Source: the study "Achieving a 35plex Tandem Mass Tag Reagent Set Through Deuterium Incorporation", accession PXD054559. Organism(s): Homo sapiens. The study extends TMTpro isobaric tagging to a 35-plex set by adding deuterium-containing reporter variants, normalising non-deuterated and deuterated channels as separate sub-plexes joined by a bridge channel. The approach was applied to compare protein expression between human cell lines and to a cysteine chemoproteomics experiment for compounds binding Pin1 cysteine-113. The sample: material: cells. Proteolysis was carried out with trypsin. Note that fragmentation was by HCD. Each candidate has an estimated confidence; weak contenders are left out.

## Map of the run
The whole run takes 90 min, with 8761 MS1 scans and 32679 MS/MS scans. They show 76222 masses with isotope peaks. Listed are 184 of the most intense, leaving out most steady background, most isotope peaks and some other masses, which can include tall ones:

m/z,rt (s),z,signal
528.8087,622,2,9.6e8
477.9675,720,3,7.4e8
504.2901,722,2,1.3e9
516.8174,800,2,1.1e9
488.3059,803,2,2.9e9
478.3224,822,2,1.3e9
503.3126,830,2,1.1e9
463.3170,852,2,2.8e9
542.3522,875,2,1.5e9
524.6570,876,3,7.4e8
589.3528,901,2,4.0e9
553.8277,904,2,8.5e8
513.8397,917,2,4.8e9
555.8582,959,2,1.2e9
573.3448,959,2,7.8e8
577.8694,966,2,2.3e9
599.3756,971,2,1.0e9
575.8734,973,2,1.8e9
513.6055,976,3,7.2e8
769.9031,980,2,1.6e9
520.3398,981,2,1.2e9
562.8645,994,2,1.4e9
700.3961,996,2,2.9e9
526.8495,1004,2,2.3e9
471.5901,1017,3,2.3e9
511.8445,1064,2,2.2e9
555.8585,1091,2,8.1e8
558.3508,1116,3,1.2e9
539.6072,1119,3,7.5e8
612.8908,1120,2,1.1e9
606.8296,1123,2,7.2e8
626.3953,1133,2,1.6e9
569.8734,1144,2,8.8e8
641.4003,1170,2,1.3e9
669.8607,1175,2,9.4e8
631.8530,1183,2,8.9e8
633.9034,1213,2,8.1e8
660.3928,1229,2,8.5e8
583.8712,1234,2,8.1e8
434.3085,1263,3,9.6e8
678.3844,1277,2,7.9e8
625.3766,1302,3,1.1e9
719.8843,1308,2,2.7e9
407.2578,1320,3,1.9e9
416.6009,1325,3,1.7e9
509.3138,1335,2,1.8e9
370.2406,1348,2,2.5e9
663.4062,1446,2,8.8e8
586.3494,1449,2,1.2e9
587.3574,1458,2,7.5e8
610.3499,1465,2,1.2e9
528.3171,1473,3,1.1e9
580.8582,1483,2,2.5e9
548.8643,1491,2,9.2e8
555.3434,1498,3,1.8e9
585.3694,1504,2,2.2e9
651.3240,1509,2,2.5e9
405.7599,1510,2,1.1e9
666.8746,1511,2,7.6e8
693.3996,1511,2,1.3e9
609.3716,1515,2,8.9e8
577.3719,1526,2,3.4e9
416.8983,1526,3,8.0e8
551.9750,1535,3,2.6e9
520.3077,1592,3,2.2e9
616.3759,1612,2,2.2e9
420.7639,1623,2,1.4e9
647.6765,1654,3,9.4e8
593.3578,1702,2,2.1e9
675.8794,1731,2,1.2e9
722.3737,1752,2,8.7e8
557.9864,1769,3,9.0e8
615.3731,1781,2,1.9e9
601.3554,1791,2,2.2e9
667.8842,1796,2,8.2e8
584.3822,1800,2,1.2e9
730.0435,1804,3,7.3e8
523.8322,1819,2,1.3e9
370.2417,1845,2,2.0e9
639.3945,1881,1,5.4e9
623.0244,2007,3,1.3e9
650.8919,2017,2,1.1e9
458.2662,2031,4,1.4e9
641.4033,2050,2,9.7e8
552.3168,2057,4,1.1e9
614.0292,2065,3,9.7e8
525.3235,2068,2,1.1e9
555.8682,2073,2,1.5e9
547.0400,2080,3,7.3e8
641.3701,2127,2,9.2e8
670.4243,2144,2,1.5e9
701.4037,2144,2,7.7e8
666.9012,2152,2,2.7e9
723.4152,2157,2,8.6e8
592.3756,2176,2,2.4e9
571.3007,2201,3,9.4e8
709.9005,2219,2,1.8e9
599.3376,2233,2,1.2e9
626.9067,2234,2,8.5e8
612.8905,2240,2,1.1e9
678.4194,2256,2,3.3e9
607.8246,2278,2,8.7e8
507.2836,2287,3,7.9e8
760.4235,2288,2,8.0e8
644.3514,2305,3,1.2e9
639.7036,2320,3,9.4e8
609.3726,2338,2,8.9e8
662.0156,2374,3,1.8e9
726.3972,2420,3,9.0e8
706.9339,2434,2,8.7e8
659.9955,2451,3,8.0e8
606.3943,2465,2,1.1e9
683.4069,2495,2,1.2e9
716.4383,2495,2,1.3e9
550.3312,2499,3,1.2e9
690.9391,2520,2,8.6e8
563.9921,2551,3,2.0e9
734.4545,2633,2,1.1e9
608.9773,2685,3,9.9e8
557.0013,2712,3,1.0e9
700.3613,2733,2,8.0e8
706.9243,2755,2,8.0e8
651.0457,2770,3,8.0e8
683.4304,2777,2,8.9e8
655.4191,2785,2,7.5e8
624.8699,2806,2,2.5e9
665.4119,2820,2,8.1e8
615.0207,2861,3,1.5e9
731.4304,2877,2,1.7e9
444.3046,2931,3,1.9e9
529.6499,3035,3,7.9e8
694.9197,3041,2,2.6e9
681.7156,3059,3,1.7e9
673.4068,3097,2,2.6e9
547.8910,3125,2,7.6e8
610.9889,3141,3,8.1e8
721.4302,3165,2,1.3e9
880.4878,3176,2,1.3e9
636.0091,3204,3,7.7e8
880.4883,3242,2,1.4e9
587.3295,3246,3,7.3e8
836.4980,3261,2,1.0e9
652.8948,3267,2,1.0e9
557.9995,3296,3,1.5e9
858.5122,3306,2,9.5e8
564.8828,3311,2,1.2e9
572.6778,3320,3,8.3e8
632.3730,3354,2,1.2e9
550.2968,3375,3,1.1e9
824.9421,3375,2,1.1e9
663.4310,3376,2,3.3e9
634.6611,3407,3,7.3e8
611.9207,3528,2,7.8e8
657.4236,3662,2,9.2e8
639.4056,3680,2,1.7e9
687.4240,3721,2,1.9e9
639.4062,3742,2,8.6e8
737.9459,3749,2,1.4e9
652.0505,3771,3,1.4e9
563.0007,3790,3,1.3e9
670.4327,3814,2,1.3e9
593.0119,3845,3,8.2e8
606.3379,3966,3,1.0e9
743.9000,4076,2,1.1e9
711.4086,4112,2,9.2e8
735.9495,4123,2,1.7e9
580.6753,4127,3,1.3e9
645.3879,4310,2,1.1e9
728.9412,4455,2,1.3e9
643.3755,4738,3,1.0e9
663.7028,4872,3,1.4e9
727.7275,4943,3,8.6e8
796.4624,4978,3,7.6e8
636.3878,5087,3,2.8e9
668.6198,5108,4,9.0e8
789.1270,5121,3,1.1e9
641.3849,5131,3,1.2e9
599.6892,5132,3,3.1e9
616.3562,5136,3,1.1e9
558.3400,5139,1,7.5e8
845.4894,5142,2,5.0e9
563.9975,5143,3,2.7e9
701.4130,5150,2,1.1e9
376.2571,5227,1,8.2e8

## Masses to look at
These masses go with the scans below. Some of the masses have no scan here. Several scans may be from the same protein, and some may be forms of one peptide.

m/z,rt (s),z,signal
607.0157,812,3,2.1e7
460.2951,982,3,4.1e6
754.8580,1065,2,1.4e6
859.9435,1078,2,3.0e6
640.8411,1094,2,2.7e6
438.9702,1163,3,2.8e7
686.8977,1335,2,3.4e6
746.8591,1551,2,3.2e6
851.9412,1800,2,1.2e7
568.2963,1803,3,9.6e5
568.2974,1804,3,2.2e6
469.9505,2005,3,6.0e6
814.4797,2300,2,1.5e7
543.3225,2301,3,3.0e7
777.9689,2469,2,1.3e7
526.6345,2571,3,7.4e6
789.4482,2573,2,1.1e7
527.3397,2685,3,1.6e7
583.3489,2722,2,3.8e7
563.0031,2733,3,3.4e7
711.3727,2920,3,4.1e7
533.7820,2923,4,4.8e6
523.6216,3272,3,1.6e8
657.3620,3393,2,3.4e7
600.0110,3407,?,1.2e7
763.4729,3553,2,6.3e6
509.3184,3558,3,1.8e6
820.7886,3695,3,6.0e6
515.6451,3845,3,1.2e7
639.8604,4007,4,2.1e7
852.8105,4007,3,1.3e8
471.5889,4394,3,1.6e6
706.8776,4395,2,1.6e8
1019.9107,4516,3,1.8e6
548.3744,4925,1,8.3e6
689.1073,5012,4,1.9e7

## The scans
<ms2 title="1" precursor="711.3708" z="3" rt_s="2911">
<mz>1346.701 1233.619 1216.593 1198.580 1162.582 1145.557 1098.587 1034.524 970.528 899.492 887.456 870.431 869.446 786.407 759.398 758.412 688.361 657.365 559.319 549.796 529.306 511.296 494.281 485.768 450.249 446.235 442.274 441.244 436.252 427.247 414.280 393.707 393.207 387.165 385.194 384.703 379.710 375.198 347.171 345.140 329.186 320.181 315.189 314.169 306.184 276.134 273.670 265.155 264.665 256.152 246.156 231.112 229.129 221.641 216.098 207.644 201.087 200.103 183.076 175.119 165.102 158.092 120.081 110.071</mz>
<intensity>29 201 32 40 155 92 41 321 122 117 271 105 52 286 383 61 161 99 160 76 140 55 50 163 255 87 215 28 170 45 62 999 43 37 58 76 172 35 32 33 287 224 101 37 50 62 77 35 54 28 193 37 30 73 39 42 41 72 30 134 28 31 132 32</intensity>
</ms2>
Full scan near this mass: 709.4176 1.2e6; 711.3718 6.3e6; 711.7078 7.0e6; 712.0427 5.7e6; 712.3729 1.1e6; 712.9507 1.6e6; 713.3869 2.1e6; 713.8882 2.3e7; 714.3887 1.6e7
Peptide call: [+304.2071]-HSQEIAQFQAELAEAR, probability 99%
Source protein: Golgin subfamily A member 3 (GOLGA3, Q08378)
Interpreted peaks:
imm H: 110.07
imm F: 120.08
y1-NH3: 158.09
y1: 175.12
internal-AE-H2O: 183.08
internal-AQ: 200.10
internal-AE: 201.09
internal-SQ: 216.10
b1++: 221.64
y2-NH3: 229.13
y2: 246.16
b2-H2O++: 256.15
b2++: 265.16
internal-QF: 276.13
internal-EIA: 314.17
b3-H2O++: 320.18
b3++: 329.19
internal-SQE: 345.14
internal-AQF: 347.17
y3: 375.20
b4-H2O++: 384.70
b4-NH3++: 385.19
b4++: 393.71
a1: 414.28
b5-H2O++: 441.24
b1: 442.27
y4: 446.24
b5++: 450.25
b6++: 485.77
b2-H2O: 511.30
b2: 529.31
b7++: 549.80
y5: 559.32
b3: 657.37
y6: 688.36
a4: 758.41
y7: 759.40
b4: 786.41
y8-H2O: 869.45
y8-NH3: 870.43
y8: 887.46
b5: 899.49
b6: 970.53
y9: 1034.52
b7: 1098.59
y10-NH3: 1145.56
y10: 1162.58
y11-NH3: 1216.59
y11: 1233.62
y12: 1346.70

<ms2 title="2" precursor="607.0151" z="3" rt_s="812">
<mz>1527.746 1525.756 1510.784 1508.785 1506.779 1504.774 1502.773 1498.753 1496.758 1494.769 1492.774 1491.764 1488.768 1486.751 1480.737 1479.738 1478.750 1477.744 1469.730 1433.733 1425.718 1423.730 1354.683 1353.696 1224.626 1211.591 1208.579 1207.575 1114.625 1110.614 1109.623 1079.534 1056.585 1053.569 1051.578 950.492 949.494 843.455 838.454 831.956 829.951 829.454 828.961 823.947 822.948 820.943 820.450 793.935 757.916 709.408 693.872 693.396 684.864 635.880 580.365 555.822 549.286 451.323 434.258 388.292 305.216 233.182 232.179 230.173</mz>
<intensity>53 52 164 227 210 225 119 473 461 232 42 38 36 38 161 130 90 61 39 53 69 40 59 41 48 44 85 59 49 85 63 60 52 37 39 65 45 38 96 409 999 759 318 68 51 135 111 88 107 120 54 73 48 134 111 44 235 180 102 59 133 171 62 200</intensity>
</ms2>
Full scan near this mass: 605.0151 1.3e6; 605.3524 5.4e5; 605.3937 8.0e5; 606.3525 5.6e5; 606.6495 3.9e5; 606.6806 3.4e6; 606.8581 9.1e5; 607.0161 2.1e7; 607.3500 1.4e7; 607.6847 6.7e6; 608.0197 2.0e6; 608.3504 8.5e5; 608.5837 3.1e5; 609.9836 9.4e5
Peptide call: [+304.2071]-EDK[+304.2071]EEEK[+304.2071], probability 99%
Source protein: Heat shock protein HSP 90-alpha (HSP90AA1, P07900) (or a close relative)
Interpreted peaks:
intact tag: 305.22
b1: 434.26
y1: 451.32
b2: 549.29
b4++: 555.82
y2: 580.37
y5++: 635.88
b6++: 684.86
y6++: 693.40
y3: 709.41
y4: 838.45

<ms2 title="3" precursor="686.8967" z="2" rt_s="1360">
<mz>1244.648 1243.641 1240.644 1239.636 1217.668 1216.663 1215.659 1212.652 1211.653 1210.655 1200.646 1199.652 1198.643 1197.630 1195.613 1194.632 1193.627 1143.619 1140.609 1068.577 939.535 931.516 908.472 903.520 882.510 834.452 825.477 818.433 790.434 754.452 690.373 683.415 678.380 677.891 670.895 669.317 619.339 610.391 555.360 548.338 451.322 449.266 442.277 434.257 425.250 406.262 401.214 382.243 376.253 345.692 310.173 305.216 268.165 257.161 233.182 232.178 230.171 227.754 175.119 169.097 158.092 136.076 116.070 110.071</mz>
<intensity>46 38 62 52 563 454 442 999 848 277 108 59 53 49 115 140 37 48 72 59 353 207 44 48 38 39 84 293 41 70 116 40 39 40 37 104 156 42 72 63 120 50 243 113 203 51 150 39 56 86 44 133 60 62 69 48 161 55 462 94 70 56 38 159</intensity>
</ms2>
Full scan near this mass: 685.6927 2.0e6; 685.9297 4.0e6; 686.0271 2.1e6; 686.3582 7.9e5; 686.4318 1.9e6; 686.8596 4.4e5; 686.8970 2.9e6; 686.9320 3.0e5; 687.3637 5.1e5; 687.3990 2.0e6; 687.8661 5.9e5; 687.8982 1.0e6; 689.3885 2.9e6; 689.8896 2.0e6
Peptide call: [+304.2071]-EGQAQLPAVR, probability 99%
Source protein: Ubiquitin carboxyl-terminal hydrolase 36 (USP36, Q9P275)
Interpreted peaks:
y1-NH3: 158.09
y1: 175.12
y2-NH3: 257.16
internal-PAV: 268.17
intact tag: 305.22
a1: 406.26
y4-NH3: 425.25
b1: 434.26
y4: 442.28
y5: 555.36
b3: 619.34
parent-H2O++: 677.89
parent-NH3++: 678.38
y6: 683.42
b4: 690.37
y7: 754.45
a5: 790.43
b5: 818.43
y8: 882.51
a6: 903.52
b6: 931.52
y9: 939.54

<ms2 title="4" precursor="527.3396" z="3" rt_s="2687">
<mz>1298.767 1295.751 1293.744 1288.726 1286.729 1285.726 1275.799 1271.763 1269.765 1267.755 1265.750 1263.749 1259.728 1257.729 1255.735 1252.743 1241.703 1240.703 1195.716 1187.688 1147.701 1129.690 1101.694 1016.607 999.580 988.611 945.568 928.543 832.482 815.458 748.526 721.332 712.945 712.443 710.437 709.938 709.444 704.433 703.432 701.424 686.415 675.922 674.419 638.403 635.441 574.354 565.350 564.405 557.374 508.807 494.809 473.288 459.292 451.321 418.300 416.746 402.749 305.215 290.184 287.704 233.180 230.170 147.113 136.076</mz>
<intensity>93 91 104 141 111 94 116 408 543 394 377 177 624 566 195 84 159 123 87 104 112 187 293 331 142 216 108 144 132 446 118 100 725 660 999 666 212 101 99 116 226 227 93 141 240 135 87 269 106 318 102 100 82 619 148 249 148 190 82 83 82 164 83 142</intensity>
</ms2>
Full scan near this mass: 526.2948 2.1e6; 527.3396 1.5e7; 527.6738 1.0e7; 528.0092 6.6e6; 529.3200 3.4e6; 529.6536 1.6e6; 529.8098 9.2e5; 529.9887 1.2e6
Peptide call: [+304.2071]-LREELAIK[+304.2071], probability 99%
Source protein: Golgin subfamily A member 3 (GOLGA3, Q08378)
Interpreted peaks:
b2++: 287.70
intact tag: 305.22
b4++: 416.75
b1: 418.30
y1: 451.32
b5++: 473.29
b6++: 508.81
b2-NH3: 557.37
y2: 564.41
b7++: 565.35
y3: 635.44
b3-NH3: 686.42
y4: 748.53
b4-NH3: 815.46
b4: 832.48
b5-NH3: 928.54
b5: 945.57
a6: 988.61
b6-NH3: 999.58
b6: 1016.61
a7: 1101.69
b7: 1129.69

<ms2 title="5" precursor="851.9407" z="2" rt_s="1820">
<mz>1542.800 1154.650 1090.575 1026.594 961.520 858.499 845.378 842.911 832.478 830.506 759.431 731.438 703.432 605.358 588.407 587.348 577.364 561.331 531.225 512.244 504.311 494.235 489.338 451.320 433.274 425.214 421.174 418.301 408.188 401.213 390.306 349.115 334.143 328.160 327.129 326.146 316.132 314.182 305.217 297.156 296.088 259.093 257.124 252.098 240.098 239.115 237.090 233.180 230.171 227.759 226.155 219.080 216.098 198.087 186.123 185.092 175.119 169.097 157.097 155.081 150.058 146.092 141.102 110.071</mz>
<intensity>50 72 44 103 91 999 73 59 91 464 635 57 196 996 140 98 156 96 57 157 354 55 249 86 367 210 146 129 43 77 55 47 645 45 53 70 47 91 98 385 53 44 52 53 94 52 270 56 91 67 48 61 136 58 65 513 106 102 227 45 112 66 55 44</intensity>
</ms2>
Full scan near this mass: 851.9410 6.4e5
Peptide call: [+304.2071]-QATPGVPAQQSPSM, probability 99%
Source protein: Lysine-specific histone demethylase 1A (KDM1A, O60341)
Interpreted peaks:
internal-PA-CO: 141.10
y1: 150.06
internal-PG: 155.08
internal-GV: 157.10
internal-PA: 169.10
internal-SP: 185.09
internal-QS-H2O: 198.09
internal-QS: 216.10
y2-H2O: 219.08
y2: 237.09
internal-QQ: 257.12
internal-PAQ: 297.16
intact tag: 305.22
y3-H2O: 316.13
internal-AQQ: 328.16
y3: 334.14
y4: 421.17
internal-PAQQ: 425.21
b1: 433.27
b2: 504.31
internal-PAQQS: 512.24
y5-H2O: 531.23
a3: 577.36
b3-H2O: 587.35
b3: 605.36
a5: 731.44
b5: 759.43
a6: 830.51
y8: 845.38
b6: 858.50
b8: 1026.59
b9: 1154.65

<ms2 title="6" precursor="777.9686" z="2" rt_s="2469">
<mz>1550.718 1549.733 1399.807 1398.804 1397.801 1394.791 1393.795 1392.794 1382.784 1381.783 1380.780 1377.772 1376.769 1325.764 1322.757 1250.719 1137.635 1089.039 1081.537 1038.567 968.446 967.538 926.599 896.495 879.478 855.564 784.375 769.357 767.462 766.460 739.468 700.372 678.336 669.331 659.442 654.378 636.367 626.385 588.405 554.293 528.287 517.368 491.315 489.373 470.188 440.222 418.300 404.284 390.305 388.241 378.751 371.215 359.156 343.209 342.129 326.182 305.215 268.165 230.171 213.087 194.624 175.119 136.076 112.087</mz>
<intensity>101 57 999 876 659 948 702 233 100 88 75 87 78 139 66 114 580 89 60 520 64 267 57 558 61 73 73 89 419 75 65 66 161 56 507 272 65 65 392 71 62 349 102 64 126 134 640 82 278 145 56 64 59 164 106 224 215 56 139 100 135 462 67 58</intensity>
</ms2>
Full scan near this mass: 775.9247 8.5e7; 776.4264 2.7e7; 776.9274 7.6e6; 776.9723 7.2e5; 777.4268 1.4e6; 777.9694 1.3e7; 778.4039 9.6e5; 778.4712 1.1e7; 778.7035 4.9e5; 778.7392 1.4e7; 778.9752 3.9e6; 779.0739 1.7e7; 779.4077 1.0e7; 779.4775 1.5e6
Peptide call: [+304.2071]-LVAAPVATANPAR, probability 99%
Source protein: Ribitol 5-phosphate transferase FKRP (FKRP, Q9H9S5)
Interpreted peaks:
imm R-NH3: 112.09
y1: 175.12
internal-APV: 268.17
intact tag: 305.22
y3-NH3: 326.18
y3: 343.21
a1: 390.31
b1: 418.30
y4-NH3: 440.22
a2: 489.37
b2: 517.37
y5: 528.29
internal-PVATAN: 554.29
b3: 588.41
b4: 659.44
y7: 700.37
b6: 855.56
y9-NH3: 879.48
y9: 896.50
b7: 926.60
y10: 967.54
y11: 1038.57
y12: 1137.64

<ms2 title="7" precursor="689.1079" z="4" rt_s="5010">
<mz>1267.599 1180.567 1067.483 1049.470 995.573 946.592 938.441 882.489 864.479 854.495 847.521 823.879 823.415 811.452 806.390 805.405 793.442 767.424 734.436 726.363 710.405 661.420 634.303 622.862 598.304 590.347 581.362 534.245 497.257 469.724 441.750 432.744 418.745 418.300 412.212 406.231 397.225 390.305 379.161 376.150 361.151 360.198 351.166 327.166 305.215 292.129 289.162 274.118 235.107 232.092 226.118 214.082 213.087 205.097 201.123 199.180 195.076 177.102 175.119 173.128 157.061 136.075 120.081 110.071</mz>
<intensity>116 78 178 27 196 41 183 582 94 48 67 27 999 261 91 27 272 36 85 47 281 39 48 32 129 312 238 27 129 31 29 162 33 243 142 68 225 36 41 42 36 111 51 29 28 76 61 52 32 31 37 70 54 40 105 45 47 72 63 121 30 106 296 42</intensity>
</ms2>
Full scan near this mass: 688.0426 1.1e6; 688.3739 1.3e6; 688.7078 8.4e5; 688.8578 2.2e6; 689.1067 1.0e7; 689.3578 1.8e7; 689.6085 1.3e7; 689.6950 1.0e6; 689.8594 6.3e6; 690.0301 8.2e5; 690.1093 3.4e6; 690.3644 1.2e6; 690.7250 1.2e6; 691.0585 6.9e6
Peptide call: [+304.2071]-LYETALLSSGFSLEDPQTHANR, probability 99%
Source protein: Heat shock protein HSP 90-alpha (HSP90AA1, P07900)
Interpreted peaks:
imm H: 110.07
imm F: 120.08
imm Y: 136.08
internal-LS-CO: 173.13
y1: 175.12
internal-GF-CO: 177.10
internal-LS: 201.12
internal-GF: 205.10
internal-DP: 213.09
internal-SSG-H2O: 214.08
internal-PQ: 226.12
internal-SSG: 232.09
internal-FS: 235.11
internal-SGF-H2O: 274.12
y2: 289.16
internal-SGF: 292.13
intact tag: 305.22
internal-PQT: 327.17
y3: 360.20
internal-SSGF: 379.16
a1: 390.31
y7++: 412.21
b1: 418.30
y8++: 469.72
y4: 497.26
y9++: 534.25
b2: 581.36
y5: 598.30
y11++: 634.30
b3: 710.41
y6: 726.36
b4-H2O: 793.44
y7-H2O: 805.41
y7-NH3: 806.39
b4: 811.45
y7: 823.42
a5: 854.50
b5-H2O: 864.48
b5: 882.49
y8: 938.44
b6: 995.57
y9-H2O: 1049.47
y9: 1067.48
y10: 1180.57
y11: 1267.60

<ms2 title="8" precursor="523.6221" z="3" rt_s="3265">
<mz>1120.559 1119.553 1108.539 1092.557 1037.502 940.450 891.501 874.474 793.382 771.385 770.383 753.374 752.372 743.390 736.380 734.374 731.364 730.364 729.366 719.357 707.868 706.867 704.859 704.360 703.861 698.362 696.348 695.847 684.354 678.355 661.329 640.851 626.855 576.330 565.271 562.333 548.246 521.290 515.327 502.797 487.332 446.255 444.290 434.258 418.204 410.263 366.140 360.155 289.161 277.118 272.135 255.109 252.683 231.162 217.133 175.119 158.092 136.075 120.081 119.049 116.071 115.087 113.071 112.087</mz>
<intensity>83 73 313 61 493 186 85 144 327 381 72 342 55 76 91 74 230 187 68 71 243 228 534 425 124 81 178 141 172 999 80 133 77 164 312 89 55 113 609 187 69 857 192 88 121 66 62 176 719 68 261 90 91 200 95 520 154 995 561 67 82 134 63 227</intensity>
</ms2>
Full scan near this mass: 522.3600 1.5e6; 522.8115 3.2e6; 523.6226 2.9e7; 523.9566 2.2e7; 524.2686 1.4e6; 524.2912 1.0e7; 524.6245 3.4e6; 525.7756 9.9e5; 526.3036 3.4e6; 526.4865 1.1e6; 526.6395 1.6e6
Peptide call: [+304.2071]-RAPFDLFENR, probability 99%
Source protein: Heat shock protein HSP 90-alpha (HSP90AA1, P07900)
Interpreted peaks:
imm R-NH3: 112.09
imm F: 120.08
y1-NH3: 158.09
y1: 175.12
b1++: 231.16
y2-NH3: 272.14
internal-FE: 277.12
y2: 289.16
internal-PFD: 360.16
y3: 418.20
b5++: 446.26
b6++: 502.80
b2-NH3: 515.33
y4-NH3: 548.25
y4: 565.27
b7++: 576.33
b8++: 640.85
y5-NH3: 661.33
y5: 678.36
y6: 793.38
b5-NH3: 874.47
b5: 891.50
y7: 940.45
y8: 1037.50
y9: 1108.54

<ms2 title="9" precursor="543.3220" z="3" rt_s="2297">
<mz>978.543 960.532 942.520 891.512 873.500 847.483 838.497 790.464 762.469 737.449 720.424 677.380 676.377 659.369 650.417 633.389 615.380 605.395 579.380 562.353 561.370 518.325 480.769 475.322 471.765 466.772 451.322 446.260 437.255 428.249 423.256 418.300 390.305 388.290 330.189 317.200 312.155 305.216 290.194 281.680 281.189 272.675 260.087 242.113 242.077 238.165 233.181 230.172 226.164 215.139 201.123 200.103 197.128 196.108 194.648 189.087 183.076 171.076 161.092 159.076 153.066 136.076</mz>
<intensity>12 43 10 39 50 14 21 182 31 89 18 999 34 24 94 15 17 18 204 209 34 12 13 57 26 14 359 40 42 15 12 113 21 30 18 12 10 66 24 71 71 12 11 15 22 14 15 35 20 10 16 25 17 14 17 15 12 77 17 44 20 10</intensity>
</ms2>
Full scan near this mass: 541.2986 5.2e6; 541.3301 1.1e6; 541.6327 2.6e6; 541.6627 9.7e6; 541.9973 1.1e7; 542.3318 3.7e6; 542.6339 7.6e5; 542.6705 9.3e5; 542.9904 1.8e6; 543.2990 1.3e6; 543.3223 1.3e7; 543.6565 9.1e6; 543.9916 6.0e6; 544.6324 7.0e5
Peptide call: [+304.2071]-LGSDLTSAQK[+304.2071], probability 99%
Source protein: Golgin subfamily A member 3 (GOLGA3, Q08378)
Interpreted peaks:
internal-SA: 159.08
internal-TS-CO: 161.09
internal-TS-H2O: 171.08
internal-TS: 189.09
internal-LT-H2O: 197.13
internal-AQ: 200.10
internal-LT: 215.14
y1++: 226.16
internal-GSD-H2O: 242.08
internal-GSD: 260.09
y2-NH3++: 281.68
y2++: 290.19
intact tag: 305.22
y3-NH3++: 317.20
a1: 390.31
b1: 418.30
y1: 451.32
b2: 475.32
y2-H2O: 561.37
b3: 562.35
y2: 579.38
y3-NH3: 633.39
y3: 650.42
b4-H2O: 659.37
b4: 677.38
y4-NH3: 720.42
y4: 737.45
a5: 762.47
b5: 790.46
y5: 838.50
b6-H2O: 873.50
b6: 891.51
b7-H2O: 960.53
b7: 978.54

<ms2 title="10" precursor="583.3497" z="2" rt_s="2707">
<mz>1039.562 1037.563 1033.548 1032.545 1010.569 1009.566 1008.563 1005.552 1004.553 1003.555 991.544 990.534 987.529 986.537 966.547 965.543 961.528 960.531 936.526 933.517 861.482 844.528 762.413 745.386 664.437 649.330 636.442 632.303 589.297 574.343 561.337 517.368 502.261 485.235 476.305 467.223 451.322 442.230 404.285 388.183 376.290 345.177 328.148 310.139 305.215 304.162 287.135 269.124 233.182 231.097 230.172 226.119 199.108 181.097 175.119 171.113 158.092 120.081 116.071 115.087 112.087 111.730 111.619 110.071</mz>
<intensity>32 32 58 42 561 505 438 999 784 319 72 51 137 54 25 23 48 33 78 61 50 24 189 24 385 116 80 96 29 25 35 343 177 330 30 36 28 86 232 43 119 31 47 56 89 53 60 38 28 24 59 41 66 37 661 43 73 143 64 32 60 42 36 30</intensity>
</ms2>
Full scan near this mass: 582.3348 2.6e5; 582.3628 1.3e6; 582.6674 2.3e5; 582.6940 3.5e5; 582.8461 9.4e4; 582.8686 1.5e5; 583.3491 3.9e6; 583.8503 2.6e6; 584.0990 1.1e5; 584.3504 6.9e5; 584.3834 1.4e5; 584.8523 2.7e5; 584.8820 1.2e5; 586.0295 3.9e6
Peptide call: [+304.2071]-VLFPTER, probability 98%
Source protein: Ubiquitin carboxyl-terminal hydrolase 36 (USP36, Q9P275)
Interpreted peaks:
imm R-NH3: 112.09
imm F: 120.08
y1-NH3: 158.09
y1: 175.12
y2-NH3: 287.14
y2: 304.16
intact tag: 305.22
internal-PTE-H2O: 310.14
internal-PTE: 328.15
a1: 376.29
y3-NH3: 388.18
b1: 404.29
y4-NH3: 485.24
y4: 502.26
b2: 517.37
parent-H2O++: 574.34
y5-NH3: 632.30
a3: 636.44
y5: 649.33
b3: 664.44
y6-NH3: 745.39
y6: 762.41
b5-H2O: 844.53

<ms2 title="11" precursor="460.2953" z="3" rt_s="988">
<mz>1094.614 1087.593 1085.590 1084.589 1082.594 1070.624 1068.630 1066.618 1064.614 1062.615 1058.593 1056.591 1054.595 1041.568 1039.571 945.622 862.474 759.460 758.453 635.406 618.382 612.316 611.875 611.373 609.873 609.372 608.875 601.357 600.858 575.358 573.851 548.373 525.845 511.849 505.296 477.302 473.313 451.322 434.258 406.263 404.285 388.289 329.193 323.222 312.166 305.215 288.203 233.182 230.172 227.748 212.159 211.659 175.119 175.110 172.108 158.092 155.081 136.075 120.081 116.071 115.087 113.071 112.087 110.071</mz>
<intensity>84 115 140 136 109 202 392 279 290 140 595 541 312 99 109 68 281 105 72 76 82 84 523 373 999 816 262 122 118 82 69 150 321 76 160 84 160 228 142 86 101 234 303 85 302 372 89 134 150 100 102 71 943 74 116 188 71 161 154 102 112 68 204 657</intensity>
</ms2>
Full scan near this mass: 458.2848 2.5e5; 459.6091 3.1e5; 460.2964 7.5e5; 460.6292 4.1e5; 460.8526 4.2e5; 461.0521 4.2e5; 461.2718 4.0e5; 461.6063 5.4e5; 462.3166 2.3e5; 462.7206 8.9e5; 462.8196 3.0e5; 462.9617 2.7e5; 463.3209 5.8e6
Peptide call: [+304.2071]-EALK[+304.2071]PGR, probability 95%
Source protein: Ubiquitin carboxyl-terminal hydrolase 36 (USP36, Q9P275)
Interpreted peaks:
imm R-NH3: 112.09
y1-NH3: 158.09
y1: 175.12
intact tag: 305.22
y3-NH3: 312.17
y3: 329.19
a1: 406.26
b1: 434.26
y6++: 473.31
a2: 477.30
b2: 505.30
b4++: 525.85
b3: 618.38
y6: 945.62

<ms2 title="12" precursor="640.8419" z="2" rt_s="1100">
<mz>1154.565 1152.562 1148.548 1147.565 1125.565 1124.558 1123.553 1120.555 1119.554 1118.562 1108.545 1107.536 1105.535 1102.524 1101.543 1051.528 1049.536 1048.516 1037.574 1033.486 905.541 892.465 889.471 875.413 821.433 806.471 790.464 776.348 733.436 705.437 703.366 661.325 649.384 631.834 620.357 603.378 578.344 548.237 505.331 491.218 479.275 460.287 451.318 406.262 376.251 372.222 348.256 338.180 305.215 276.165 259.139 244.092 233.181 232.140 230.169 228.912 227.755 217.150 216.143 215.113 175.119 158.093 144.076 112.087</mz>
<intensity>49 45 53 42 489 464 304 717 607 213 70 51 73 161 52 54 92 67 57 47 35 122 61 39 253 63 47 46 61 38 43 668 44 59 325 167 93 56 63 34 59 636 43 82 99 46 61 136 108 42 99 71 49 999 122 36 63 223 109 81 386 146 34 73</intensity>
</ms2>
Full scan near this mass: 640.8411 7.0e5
Peptide call: [+304.2071]-TVDLGSGDGR, probability 99%
Source protein: Adenine nucleotide translocase lysine N-methyltransferase (ANTKMT, Q9BQD7)
Interpreted peaks:
imm R-NH3: 112.09
y1-NH3: 158.09
y1: 175.12
y2-NH3: 215.11
y2: 232.14
intact tag: 305.22
b1: 406.26
y5: 491.22
b2: 505.33
y6: 548.24
b3: 620.36
parent-H2O++: 631.83
y7: 661.33
b4: 733.44
y8: 776.35
b5: 790.46
y9: 875.41
b8: 1049.54

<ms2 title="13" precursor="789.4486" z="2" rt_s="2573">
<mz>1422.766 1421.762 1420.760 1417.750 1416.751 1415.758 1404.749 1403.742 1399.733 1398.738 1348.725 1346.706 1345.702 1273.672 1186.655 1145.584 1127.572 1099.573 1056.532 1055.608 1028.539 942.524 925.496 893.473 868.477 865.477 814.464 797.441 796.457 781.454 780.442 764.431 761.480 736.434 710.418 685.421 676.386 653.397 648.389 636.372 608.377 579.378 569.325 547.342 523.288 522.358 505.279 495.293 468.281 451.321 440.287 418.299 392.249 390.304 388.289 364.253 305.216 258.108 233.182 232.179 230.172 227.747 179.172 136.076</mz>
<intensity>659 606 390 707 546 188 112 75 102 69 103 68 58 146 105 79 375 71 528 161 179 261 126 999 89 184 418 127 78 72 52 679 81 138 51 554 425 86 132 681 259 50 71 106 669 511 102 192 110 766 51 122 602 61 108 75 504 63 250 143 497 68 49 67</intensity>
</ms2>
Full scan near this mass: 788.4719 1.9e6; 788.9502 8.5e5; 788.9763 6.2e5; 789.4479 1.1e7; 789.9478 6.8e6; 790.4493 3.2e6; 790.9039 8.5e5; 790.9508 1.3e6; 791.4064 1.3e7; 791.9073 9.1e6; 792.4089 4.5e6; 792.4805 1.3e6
Peptide call: [+304.2071]-YTIDAMQK[+304.2071], probability 99%
Source protein: Ubiquitin carboxyl-terminal hydrolase 36 (USP36, Q9P275)
Interpreted peaks:
imm Y: 136.08
intact tag: 305.22
a1: 440.29
y1: 451.32
b1: 468.28
y6++: 505.28
b2: 569.33
y2: 579.38
y3: 710.42
y4-NH3: 764.43
parent-H2O++: 780.44
y4: 781.45
b4: 797.44
b5: 868.48
a7: 1099.57
b7: 1127.57

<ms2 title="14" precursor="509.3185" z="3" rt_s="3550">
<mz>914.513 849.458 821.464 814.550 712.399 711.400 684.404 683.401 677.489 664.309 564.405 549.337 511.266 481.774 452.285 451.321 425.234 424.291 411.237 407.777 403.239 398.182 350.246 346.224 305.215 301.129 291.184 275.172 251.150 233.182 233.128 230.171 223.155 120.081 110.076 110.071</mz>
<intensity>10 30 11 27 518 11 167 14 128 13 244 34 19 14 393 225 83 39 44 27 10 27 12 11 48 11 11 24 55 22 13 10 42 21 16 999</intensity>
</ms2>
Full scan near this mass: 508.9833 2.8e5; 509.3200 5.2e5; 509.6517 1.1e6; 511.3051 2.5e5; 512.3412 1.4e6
Peptide call: [+304.2071]-FPYHLIK[+304.2071], probability 99%
Source protein: Gametocyte-specific factor 1 (GTSF1, Q8WW33)
Interpreted peaks:
imm H: 110.07
imm F: 120.08
internal-HL-CO: 223.16
internal-HL: 251.15
internal-YH: 301.13
intact tag: 305.22
internal-PYH: 398.18
y4++: 407.78
a1: 424.29
b4++: 425.23
y1: 451.32
b1: 452.29
b5++: 481.77
internal-PYHL: 511.27
b2: 549.34
y2: 564.41
y3: 677.49
a3: 684.40
b3: 712.40
y4: 814.55
a4: 821.46
b4: 849.46

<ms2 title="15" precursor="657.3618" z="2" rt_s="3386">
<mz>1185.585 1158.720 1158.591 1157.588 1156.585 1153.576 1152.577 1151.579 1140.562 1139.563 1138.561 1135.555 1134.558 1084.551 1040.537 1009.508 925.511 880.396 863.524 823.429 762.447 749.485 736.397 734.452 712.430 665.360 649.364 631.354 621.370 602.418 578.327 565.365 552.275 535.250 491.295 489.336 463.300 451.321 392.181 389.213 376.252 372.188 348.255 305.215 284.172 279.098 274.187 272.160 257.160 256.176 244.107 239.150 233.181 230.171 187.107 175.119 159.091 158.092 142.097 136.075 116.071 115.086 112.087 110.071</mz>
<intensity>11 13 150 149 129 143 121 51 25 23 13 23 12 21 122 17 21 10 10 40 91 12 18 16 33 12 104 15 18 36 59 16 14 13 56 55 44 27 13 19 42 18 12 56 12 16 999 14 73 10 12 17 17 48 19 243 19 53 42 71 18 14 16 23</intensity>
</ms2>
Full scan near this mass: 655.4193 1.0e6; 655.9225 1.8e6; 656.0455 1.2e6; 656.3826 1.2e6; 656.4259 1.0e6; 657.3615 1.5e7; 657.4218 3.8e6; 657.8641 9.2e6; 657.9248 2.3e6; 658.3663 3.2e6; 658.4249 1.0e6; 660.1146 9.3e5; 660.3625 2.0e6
Peptide call: [+304.2071]-WSALYDVR, probability 99%
Source protein: Ubiquitin-conjugating enzyme E2 C (UBE2C, O00762)
Interpreted peaks:
imm R-NH3: 112.09
imm Y: 136.08
y1-NH3: 158.09
imm W: 159.09
y1: 175.12
y2-H2O: 256.18
y2-NH3: 257.16
internal-SAL: 272.16
y2: 274.19
internal-YD: 279.10
intact tag: 305.22
y3-NH3: 372.19
y3: 389.21
internal-LYD: 392.18
a1: 463.30
b1: 491.30
y4-NH3: 535.25
y4: 552.28
b2: 578.33
a3: 621.37
b3-H2O: 631.35
b3: 649.36
y5: 665.36
a4: 734.45
y6: 736.40
b4: 762.45
y7: 823.43
b5: 925.51
b6: 1040.54

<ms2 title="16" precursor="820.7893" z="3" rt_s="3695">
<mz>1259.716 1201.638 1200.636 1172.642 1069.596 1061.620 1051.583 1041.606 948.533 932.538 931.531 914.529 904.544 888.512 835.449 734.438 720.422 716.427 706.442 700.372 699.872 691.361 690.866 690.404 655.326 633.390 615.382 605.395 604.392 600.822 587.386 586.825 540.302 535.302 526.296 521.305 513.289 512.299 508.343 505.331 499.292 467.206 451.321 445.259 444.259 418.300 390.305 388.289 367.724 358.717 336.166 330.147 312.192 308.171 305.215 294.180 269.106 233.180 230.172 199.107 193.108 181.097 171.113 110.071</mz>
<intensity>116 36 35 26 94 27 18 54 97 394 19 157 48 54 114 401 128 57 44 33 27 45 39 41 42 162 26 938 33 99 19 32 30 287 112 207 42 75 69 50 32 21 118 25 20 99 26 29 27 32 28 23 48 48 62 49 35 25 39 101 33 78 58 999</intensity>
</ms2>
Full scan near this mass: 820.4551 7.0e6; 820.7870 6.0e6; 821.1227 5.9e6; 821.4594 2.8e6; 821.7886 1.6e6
Peptide call: [+304.2071]-LSQTPTHMPTILDDPGK[+304.2071] at M+1, probability 99%
Source protein: Ubiquitin carboxyl-terminal hydrolase 36 (USP36, Q9P275)
Interpreted peaks:
imm H: 110.07
internal-TP-CO: 171.11
internal-TP-H2O: 181.10
internal-TP: 199.11
internal-HM: 269.11
internal-PTI-H2O: 294.18
intact tag: 305.22
internal-PTI: 312.19
internal-MPT: 330.15
internal-PTH: 336.17
a1: 390.31
b1: 418.30
y1: 451.32
internal-PTHM: 467.21
b2: 505.33
y2: 508.34
b7-H2O++: 526.30
b7++: 535.30
internal-PTILD: 540.30
y3-H2O: 587.39
b8++: 600.82
y3: 605.40
b3-H2O: 615.38
b3: 633.39
internal-PTILDD: 655.33
b10-H2O++: 690.87
b10-NH3++: 691.36
b10++: 699.87
b10++ 13C: 700.37
a4: 706.44
b4-H2O: 716.43
y4: 720.42
b4: 734.44
y5: 835.45
a6: 904.54
b6-H2O: 914.53
b6: 932.54
y6: 948.53
a7: 1041.61
b7-H2O: 1051.58
y7: 1061.62
b7: 1069.60
a8: 1172.64
b8: 1200.64
b8 13C: 1201.64
y9: 1259.72

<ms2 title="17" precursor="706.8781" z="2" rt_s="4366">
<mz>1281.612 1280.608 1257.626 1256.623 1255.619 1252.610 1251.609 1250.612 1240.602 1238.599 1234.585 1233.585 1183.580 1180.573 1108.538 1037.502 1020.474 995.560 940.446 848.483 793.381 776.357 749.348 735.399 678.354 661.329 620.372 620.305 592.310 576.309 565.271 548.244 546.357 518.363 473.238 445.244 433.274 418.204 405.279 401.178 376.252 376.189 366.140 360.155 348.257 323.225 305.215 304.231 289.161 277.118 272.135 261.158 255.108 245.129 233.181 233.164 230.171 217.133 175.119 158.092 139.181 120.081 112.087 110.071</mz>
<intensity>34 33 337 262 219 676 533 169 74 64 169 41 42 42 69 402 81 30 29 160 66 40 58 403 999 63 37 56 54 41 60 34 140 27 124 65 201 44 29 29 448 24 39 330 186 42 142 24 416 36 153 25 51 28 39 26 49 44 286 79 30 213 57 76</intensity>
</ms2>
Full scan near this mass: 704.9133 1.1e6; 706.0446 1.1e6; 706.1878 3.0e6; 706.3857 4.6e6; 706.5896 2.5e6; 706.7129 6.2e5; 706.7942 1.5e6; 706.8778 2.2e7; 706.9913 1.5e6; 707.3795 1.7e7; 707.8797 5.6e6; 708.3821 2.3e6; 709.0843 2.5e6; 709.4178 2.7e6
Relative to scan 8, the neutral mass is about 156.10 Da lighter. Shared peaks include scan 8's y1, y2, y3, y4, y5, y6, y7 and y8. Moved by the same mass: that scan's b5 to 735.40 (b4 here).
Peptide call: [+304.2071]-APFDLFENR, probability 99%
Source protein: Heat shock protein HSP 90-alpha (HSP90AA1, P07900)
Interpreted peaks:
imm R-NH3: 112.09
imm F: 120.08
y1-NH3: 158.09
y1: 175.12
internal-PF-CO: 217.13
internal-LF-CO: 233.16
internal-PF: 245.13
internal-LF: 261.16
y2-NH3: 272.14
internal-FE: 277.12
y2: 289.16
intact tag: 305.22
a1: 348.26
internal-PFD: 360.16
internal-FDL: 376.19
b1: 376.25
y3-NH3: 401.18
y3: 418.20
internal-PFDL: 473.24
y4-NH3: 548.24
y4: 565.27
internal-PFDLF: 620.31
b3: 620.37
y5-NH3: 661.33
y5: 678.35
b4: 735.40
internal-PFDLFE: 749.35
y6-NH3: 776.36
y6: 793.38
b5: 848.48
y7: 940.45
b6: 995.56
y8-NH3: 1020.47
y8: 1037.50

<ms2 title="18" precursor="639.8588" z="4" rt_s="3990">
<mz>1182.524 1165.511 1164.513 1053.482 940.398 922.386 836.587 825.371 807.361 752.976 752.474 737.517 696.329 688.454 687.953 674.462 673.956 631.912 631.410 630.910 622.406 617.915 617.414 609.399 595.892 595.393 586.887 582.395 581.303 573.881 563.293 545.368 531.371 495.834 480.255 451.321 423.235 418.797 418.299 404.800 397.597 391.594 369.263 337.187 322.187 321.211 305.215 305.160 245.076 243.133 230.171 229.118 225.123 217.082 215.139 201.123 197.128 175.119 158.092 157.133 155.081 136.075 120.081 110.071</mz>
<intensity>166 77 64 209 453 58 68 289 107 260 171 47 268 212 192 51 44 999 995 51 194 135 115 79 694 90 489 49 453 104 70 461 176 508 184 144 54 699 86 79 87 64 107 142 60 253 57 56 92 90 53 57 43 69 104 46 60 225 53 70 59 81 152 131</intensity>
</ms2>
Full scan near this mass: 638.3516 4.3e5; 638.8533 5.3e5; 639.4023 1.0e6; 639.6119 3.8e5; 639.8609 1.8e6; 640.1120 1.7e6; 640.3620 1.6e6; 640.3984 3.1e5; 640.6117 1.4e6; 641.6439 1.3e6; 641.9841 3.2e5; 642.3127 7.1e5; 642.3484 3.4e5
Peptide call: [+304.2071]-K[+304.2071]VPGVTAIELDEDTGTFR, probability 99%
Source protein: RNA-binding protein FXR1 (FXR1, P51114)
Interpreted peaks:
imm F: 120.08
internal-PG: 155.08
y1-NH3: 158.09
y1: 175.12
internal-VP: 197.13
internal-VT: 201.12
internal-IE-CO: 215.14
internal-DT: 217.08
internal-IE-H2O: 225.12
internal-LD: 229.12
internal-IE: 243.13
internal-DE: 245.08
y2-NH3: 305.16
intact tag: 305.22
y2: 322.19
b1++: 369.26
b2++: 418.80
y3: 423.24
y4: 480.26
b4++: 495.83
b5++: 545.37
y5-H2O: 563.29
y5: 581.30
b6-H2O++: 586.89
b6++: 595.89
b7-H2O++: 622.41
b7++: 631.41
b7++ 13C: 631.91
b8++: 687.95
b8++ 13C: 688.45
y6: 696.33
b1: 737.52
b9++: 752.47
b9++ 13C: 752.98
y7-H2O: 807.36
y7: 825.37
b2: 836.59
y8-H2O: 922.39
y8: 940.40
y9: 1053.48
y10-H2O: 1164.51
y10-NH3: 1165.51
y10: 1182.52

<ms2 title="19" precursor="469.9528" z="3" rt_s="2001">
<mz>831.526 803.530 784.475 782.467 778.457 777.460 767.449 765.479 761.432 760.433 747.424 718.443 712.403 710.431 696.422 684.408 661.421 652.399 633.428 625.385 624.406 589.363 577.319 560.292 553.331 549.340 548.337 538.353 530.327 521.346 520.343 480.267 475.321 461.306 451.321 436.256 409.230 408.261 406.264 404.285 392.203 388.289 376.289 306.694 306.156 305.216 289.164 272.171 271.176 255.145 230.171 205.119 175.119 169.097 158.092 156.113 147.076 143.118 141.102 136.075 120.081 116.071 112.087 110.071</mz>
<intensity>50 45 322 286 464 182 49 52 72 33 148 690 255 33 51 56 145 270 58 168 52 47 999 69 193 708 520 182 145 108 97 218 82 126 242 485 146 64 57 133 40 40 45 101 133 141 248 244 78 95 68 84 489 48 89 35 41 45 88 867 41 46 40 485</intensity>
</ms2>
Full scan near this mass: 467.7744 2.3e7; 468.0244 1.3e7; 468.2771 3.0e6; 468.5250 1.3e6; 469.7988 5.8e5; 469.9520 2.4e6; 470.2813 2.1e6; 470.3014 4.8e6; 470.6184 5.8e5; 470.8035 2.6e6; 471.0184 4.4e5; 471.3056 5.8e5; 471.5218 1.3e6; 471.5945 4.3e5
Peptide call: [+304.2071]-VGSLGLPAHPR, probability 99%
Source protein: Golgin subfamily A member 3 (GOLGA3, Q08378)
Interpreted peaks:
imm H: 110.07
imm R-NH3: 112.09
internal-PA-CO: 141.10
y1-NH3: 158.09
internal-PA: 169.10
y1: 175.12
y3++: 205.12
y2-NH3: 255.15
y2: 272.17
y5++: 289.16
intact tag: 305.22
internal-PAH: 306.16
a1: 376.29
y3-NH3: 392.20
b1: 404.29
y3: 409.23
b2: 461.31
y4: 480.27
a3: 520.34
b3-H2O: 530.33
b3: 548.34
y5-NH3: 560.29
y5: 577.32
a4: 633.43
b4: 661.42
b5: 718.44
y7: 747.42
a6: 803.53
b6: 831.53

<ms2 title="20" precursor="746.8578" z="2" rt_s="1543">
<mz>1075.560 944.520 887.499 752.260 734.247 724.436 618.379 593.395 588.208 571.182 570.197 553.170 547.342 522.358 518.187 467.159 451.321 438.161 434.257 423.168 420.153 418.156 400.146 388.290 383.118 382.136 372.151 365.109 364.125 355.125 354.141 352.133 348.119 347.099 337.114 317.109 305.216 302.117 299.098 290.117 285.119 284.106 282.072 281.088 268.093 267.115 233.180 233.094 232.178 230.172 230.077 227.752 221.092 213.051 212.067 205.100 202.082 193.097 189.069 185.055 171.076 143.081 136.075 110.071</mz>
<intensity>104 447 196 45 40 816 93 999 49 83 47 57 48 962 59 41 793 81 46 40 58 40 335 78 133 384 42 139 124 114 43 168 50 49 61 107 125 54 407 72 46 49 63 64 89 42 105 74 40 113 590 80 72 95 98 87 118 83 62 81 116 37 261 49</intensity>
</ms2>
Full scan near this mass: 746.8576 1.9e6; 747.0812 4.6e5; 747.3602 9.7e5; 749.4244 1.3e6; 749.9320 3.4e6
Peptide call: DNSTMGYMAAK[+304.2071], probability 99%
Source protein: Heat shock protein HSP 90-alpha (HSP90AA1, P07900)
Interpreted peaks:
imm Y: 136.08
internal-AA: 143.08
internal-MG: 189.07
internal-GY-CO: 193.10
a2: 202.08
internal-TM-CO: 205.10
b2-H2O: 212.07
b2-NH3: 213.05
internal-GY: 221.09
b2: 230.08
internal-TM: 233.09
internal-TMG: 290.12
b3-H2O: 299.10
intact tag: 305.22
b3: 317.11
internal-MGY: 352.13
b4-H2O: 400.15
b4: 418.16
internal-GYMA: 423.17
y1: 451.32
y2: 522.36
b6-H2O: 588.21
y3: 593.40
y4: 724.44
b7-NH3: 752.26
y5: 887.50
y6: 944.52
y7: 1075.56

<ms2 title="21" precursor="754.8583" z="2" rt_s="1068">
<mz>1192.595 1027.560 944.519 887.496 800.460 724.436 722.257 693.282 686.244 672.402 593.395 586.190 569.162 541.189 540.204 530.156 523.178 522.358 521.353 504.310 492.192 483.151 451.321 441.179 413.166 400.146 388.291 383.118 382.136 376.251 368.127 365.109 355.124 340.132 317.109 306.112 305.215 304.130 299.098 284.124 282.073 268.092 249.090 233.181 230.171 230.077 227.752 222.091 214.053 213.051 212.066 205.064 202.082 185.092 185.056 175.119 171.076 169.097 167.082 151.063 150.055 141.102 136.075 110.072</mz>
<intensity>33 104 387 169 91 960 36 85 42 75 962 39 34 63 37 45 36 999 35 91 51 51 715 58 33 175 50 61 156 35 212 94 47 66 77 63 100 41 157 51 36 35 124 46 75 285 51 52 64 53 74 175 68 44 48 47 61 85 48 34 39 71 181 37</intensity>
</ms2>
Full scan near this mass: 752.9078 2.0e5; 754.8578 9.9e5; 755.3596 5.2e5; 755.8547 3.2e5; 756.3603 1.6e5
Against scan 20, the neutral mass is about 16.00 Da heavier. Shared peaks include that scan's b2, b3, y1, y2, y3, y4, y5 and y6.
Peptide call: DNSTM[+15.9949]GYMAAK[+304.2071], probability 99%
Source protein: Heat shock protein HSP 90-alpha (HSP90AA1, P07900)
Interpreted peaks:
imm Y: 136.08
a2: 202.08
internal-M[+15.9949]G: 205.06
b2-H2O: 212.07
b2-NH3: 213.05
b2: 230.08
internal-TM[+15.9949]: 249.09
b3-H2O: 299.10
intact tag: 305.22
internal-TM[+15.9949]G: 306.11
b3: 317.11
internal-M[+15.9949]GY: 368.13
b4-H2O: 400.15
y1: 451.32
y2: 522.36
y3: 593.40
y4: 724.44
y5: 887.50
y6: 944.52
y7-CH4SO: 1027.56
y8: 1192.60

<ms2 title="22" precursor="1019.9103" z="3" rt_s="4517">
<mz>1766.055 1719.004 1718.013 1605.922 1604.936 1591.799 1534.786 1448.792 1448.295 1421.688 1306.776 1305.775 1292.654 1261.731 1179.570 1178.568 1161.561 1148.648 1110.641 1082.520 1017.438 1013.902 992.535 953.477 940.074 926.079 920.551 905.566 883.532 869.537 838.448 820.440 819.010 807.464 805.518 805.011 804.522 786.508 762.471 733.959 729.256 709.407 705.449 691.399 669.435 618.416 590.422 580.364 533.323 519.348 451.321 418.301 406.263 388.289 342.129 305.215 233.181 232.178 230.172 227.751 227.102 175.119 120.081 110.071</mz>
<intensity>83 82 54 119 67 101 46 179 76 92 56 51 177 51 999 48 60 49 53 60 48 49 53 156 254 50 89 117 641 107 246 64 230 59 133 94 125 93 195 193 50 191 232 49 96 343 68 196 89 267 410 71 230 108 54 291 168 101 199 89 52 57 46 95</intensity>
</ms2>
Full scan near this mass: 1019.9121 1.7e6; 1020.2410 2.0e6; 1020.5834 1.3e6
Peptide call: [+304.2071]-TLVSVTK[+304.2071]EGLELPEDEEEK[+304.2071], probability 99%
Source protein: Heat shock protein HSP 90-alpha (HSP90AA1, P07900)
Interpreted peaks:
internal-PE: 227.10
intact tag: 305.22
internal-PED: 342.13
b1: 406.26
y1: 451.32
b2: 519.35
y2: 580.36
a3: 590.42
b3: 618.42
b7++: 669.44
y3-H2O: 691.40
b4: 705.45
y3: 709.41
internal-PEDEEE: 729.26
b8++: 733.96
b9++: 762.47
b5-H2O: 786.51
b5: 804.52
b10++: 819.01
y4-H2O: 820.44
y4: 838.45
b11++: 883.53
b6: 905.57
b12++: 940.07
y5: 953.48
parent-H2O+++: 1013.90
y6: 1082.52
b15++: 1110.64
y7-H2O: 1161.56
y7: 1179.57
y8: 1292.65
y9: 1421.69
y10: 1534.79
y11: 1591.80
b11: 1766.06

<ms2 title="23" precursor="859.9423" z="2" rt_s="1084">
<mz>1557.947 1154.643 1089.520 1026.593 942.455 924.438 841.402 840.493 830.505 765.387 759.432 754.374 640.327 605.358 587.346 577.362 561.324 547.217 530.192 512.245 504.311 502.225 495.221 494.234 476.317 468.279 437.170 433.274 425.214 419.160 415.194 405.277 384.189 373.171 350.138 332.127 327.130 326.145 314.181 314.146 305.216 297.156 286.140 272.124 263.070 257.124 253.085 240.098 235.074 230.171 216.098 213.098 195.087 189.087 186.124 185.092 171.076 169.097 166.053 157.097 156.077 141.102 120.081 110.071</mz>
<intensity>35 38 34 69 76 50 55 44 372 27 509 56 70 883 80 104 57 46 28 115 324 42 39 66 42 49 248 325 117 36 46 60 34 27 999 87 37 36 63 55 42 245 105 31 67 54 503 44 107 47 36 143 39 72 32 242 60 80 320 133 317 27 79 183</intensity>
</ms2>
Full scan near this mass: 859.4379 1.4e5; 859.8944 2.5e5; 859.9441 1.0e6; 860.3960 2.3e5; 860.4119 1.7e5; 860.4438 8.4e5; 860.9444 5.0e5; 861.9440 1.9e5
Relative to scan 5, this peptide measures about 16.00 Da heavier. Shared peaks include scan 5's b1, b2, b3, b5, b8 and b9. Moved by the same mass: scan 5's y3 to 350.14, y4 to 437.17.
Peptide call: [+304.2071]-QATPGVPAQQSPSM[+15.9949], probability 99%
Source protein: Lysine-specific histone demethylase 1A (KDM1A, O60341)
Interpreted peaks:
internal-PA-CO: 141.10
internal-GV: 157.10
y1: 166.05
internal-PA: 169.10
internal-SP: 185.09
y2-CH4SO: 189.09
internal-QS: 216.10
y2-H2O: 235.07
y2: 253.09
internal-QQ: 257.12
internal-SPS: 272.12
y3-CH4SO: 286.14
internal-PAQ: 297.16
intact tag: 305.22
y3-H2O: 332.13
y3: 350.14
y4-CH4SO: 373.17
a1: 405.28
internal-AQQS: 415.19
y4-H2O: 419.16
internal-PAQQ: 425.21
b1: 433.27
y4: 437.17
a2: 476.32
b2: 504.31
internal-PAQQS: 512.25
y5-H2O: 547.22
a3: 577.36
b3-H2O: 587.35
b3: 605.36
b5: 759.43
b6-H2O: 840.49
b8: 1026.59
b9: 1154.64

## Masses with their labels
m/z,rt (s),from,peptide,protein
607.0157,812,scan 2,[+304.2071]-EDK[+304.2071]EEEK[+304.2071],HSP90AA1 (or a close relative)
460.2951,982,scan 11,[+304.2071]-EALK[+304.2071]PGR,USP36
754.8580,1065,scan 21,DNSTM[+15.9949]GYMAAK[+304.2071],HSP90AA1
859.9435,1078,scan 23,[+304.2071]-QATPGVPAQQSPSM[+15.9949],KDM1A
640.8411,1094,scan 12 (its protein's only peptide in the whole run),[+304.2071]-TVDLGSGDGR,ANTKMT (rests on one peptide)
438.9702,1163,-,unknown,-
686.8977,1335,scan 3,[+304.2071]-EGQAQLPAVR,USP36
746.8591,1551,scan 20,DNSTMGYMAAK[+304.2071],HSP90AA1
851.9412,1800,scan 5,[+304.2071]-QATPGVPAQQSPSM,KDM1A
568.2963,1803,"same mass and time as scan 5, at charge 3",[+304.2071]-QATPGVPAQQSPSM,KDM1A
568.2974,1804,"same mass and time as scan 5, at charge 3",[+304.2071]-QATPGVPAQQSPSM,KDM1A
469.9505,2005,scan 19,[+304.2071]-VGSLGLPAHPR,GOLGA3
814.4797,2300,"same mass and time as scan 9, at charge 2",[+304.2071]-LGSDLTSAQK[+304.2071],GOLGA3
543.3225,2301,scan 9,[+304.2071]-LGSDLTSAQK[+304.2071],GOLGA3
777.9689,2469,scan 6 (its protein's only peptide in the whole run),[+304.2071]-LVAAPVATANPAR,FKRP (rests on one peptide)
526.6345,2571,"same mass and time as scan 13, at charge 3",[+304.2071]-YTIDAMQK[+304.2071],USP36
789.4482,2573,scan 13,[+304.2071]-YTIDAMQK[+304.2071],USP36
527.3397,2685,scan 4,[+304.2071]-LREELAIK[+304.2071],GOLGA3
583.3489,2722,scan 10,[+304.2071]-VLFPTER,USP36
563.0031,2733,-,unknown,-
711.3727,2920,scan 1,[+304.2071]-HSQEIAQFQAELAEAR,GOLGA3
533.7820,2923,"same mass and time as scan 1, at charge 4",[+304.2071]-HSQEIAQFQAELAEAR,GOLGA3
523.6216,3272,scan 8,[+304.2071]-RAPFDLFENR,HSP90AA1
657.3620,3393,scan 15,[+304.2071]-WSALYDVR,UBE2C
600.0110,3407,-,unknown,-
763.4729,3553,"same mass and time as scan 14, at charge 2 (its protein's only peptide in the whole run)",[+304.2071]-FPYHLIK[+304.2071],GTSF1 (rests on one peptide)
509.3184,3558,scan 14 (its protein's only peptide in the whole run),[+304.2071]-FPYHLIK[+304.2071],GTSF1 (rests on one peptide)
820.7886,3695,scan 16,[+304.2071]-LSQTPTHMPTILDDPGK[+304.2071] at M+1,USP36
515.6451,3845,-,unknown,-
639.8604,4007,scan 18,[+304.2071]-K[+304.2071]VPGVTAIELDEDTGTFR,FXR1
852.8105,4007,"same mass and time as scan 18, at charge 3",[+304.2071]-K[+304.2071]VPGVTAIELDEDTGTFR,FXR1
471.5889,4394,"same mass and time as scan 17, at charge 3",[+304.2071]-APFDLFENR,HSP90AA1
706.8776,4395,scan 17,[+304.2071]-APFDLFENR,HSP90AA1
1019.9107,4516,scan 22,[+304.2071]-TLVSVTK[+304.2071]EGLELPEDEEEK[+304.2071],HSP90AA1
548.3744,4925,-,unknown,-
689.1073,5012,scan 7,[+304.2071]-LYETALLSSGFSLEDPQTHANR,HSP90AA1

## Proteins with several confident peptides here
- Scans 1, 4, 9 and 19: 4 peptides of Golgin subfamily A member 3 (GOLGA3, Q08378). These scans cover residues 223-233, 813-820, 981-990 and 1247-1262 of its 1498 residues.
- Scans 2, 7, 8, 17, 20, 21 and 22: 6 peptides of Heat shock protein HSP 90-alpha (HSP90AA1, P07900). These scans cover residues 239-245, 346-355, 540-558, 621-631 and 666-687 of its 732 residues. 1 of the peptides could also come from a close relative.
- Scans 3, 10, 11, 13 and 16: 5 peptides of Ubiquitin carboxyl-terminal hydrolase 36 (USP36, Q9P275). These scans cover residues 9-15, 103-109, 215-222, 518-534 and 877-886 of its 1123 residues.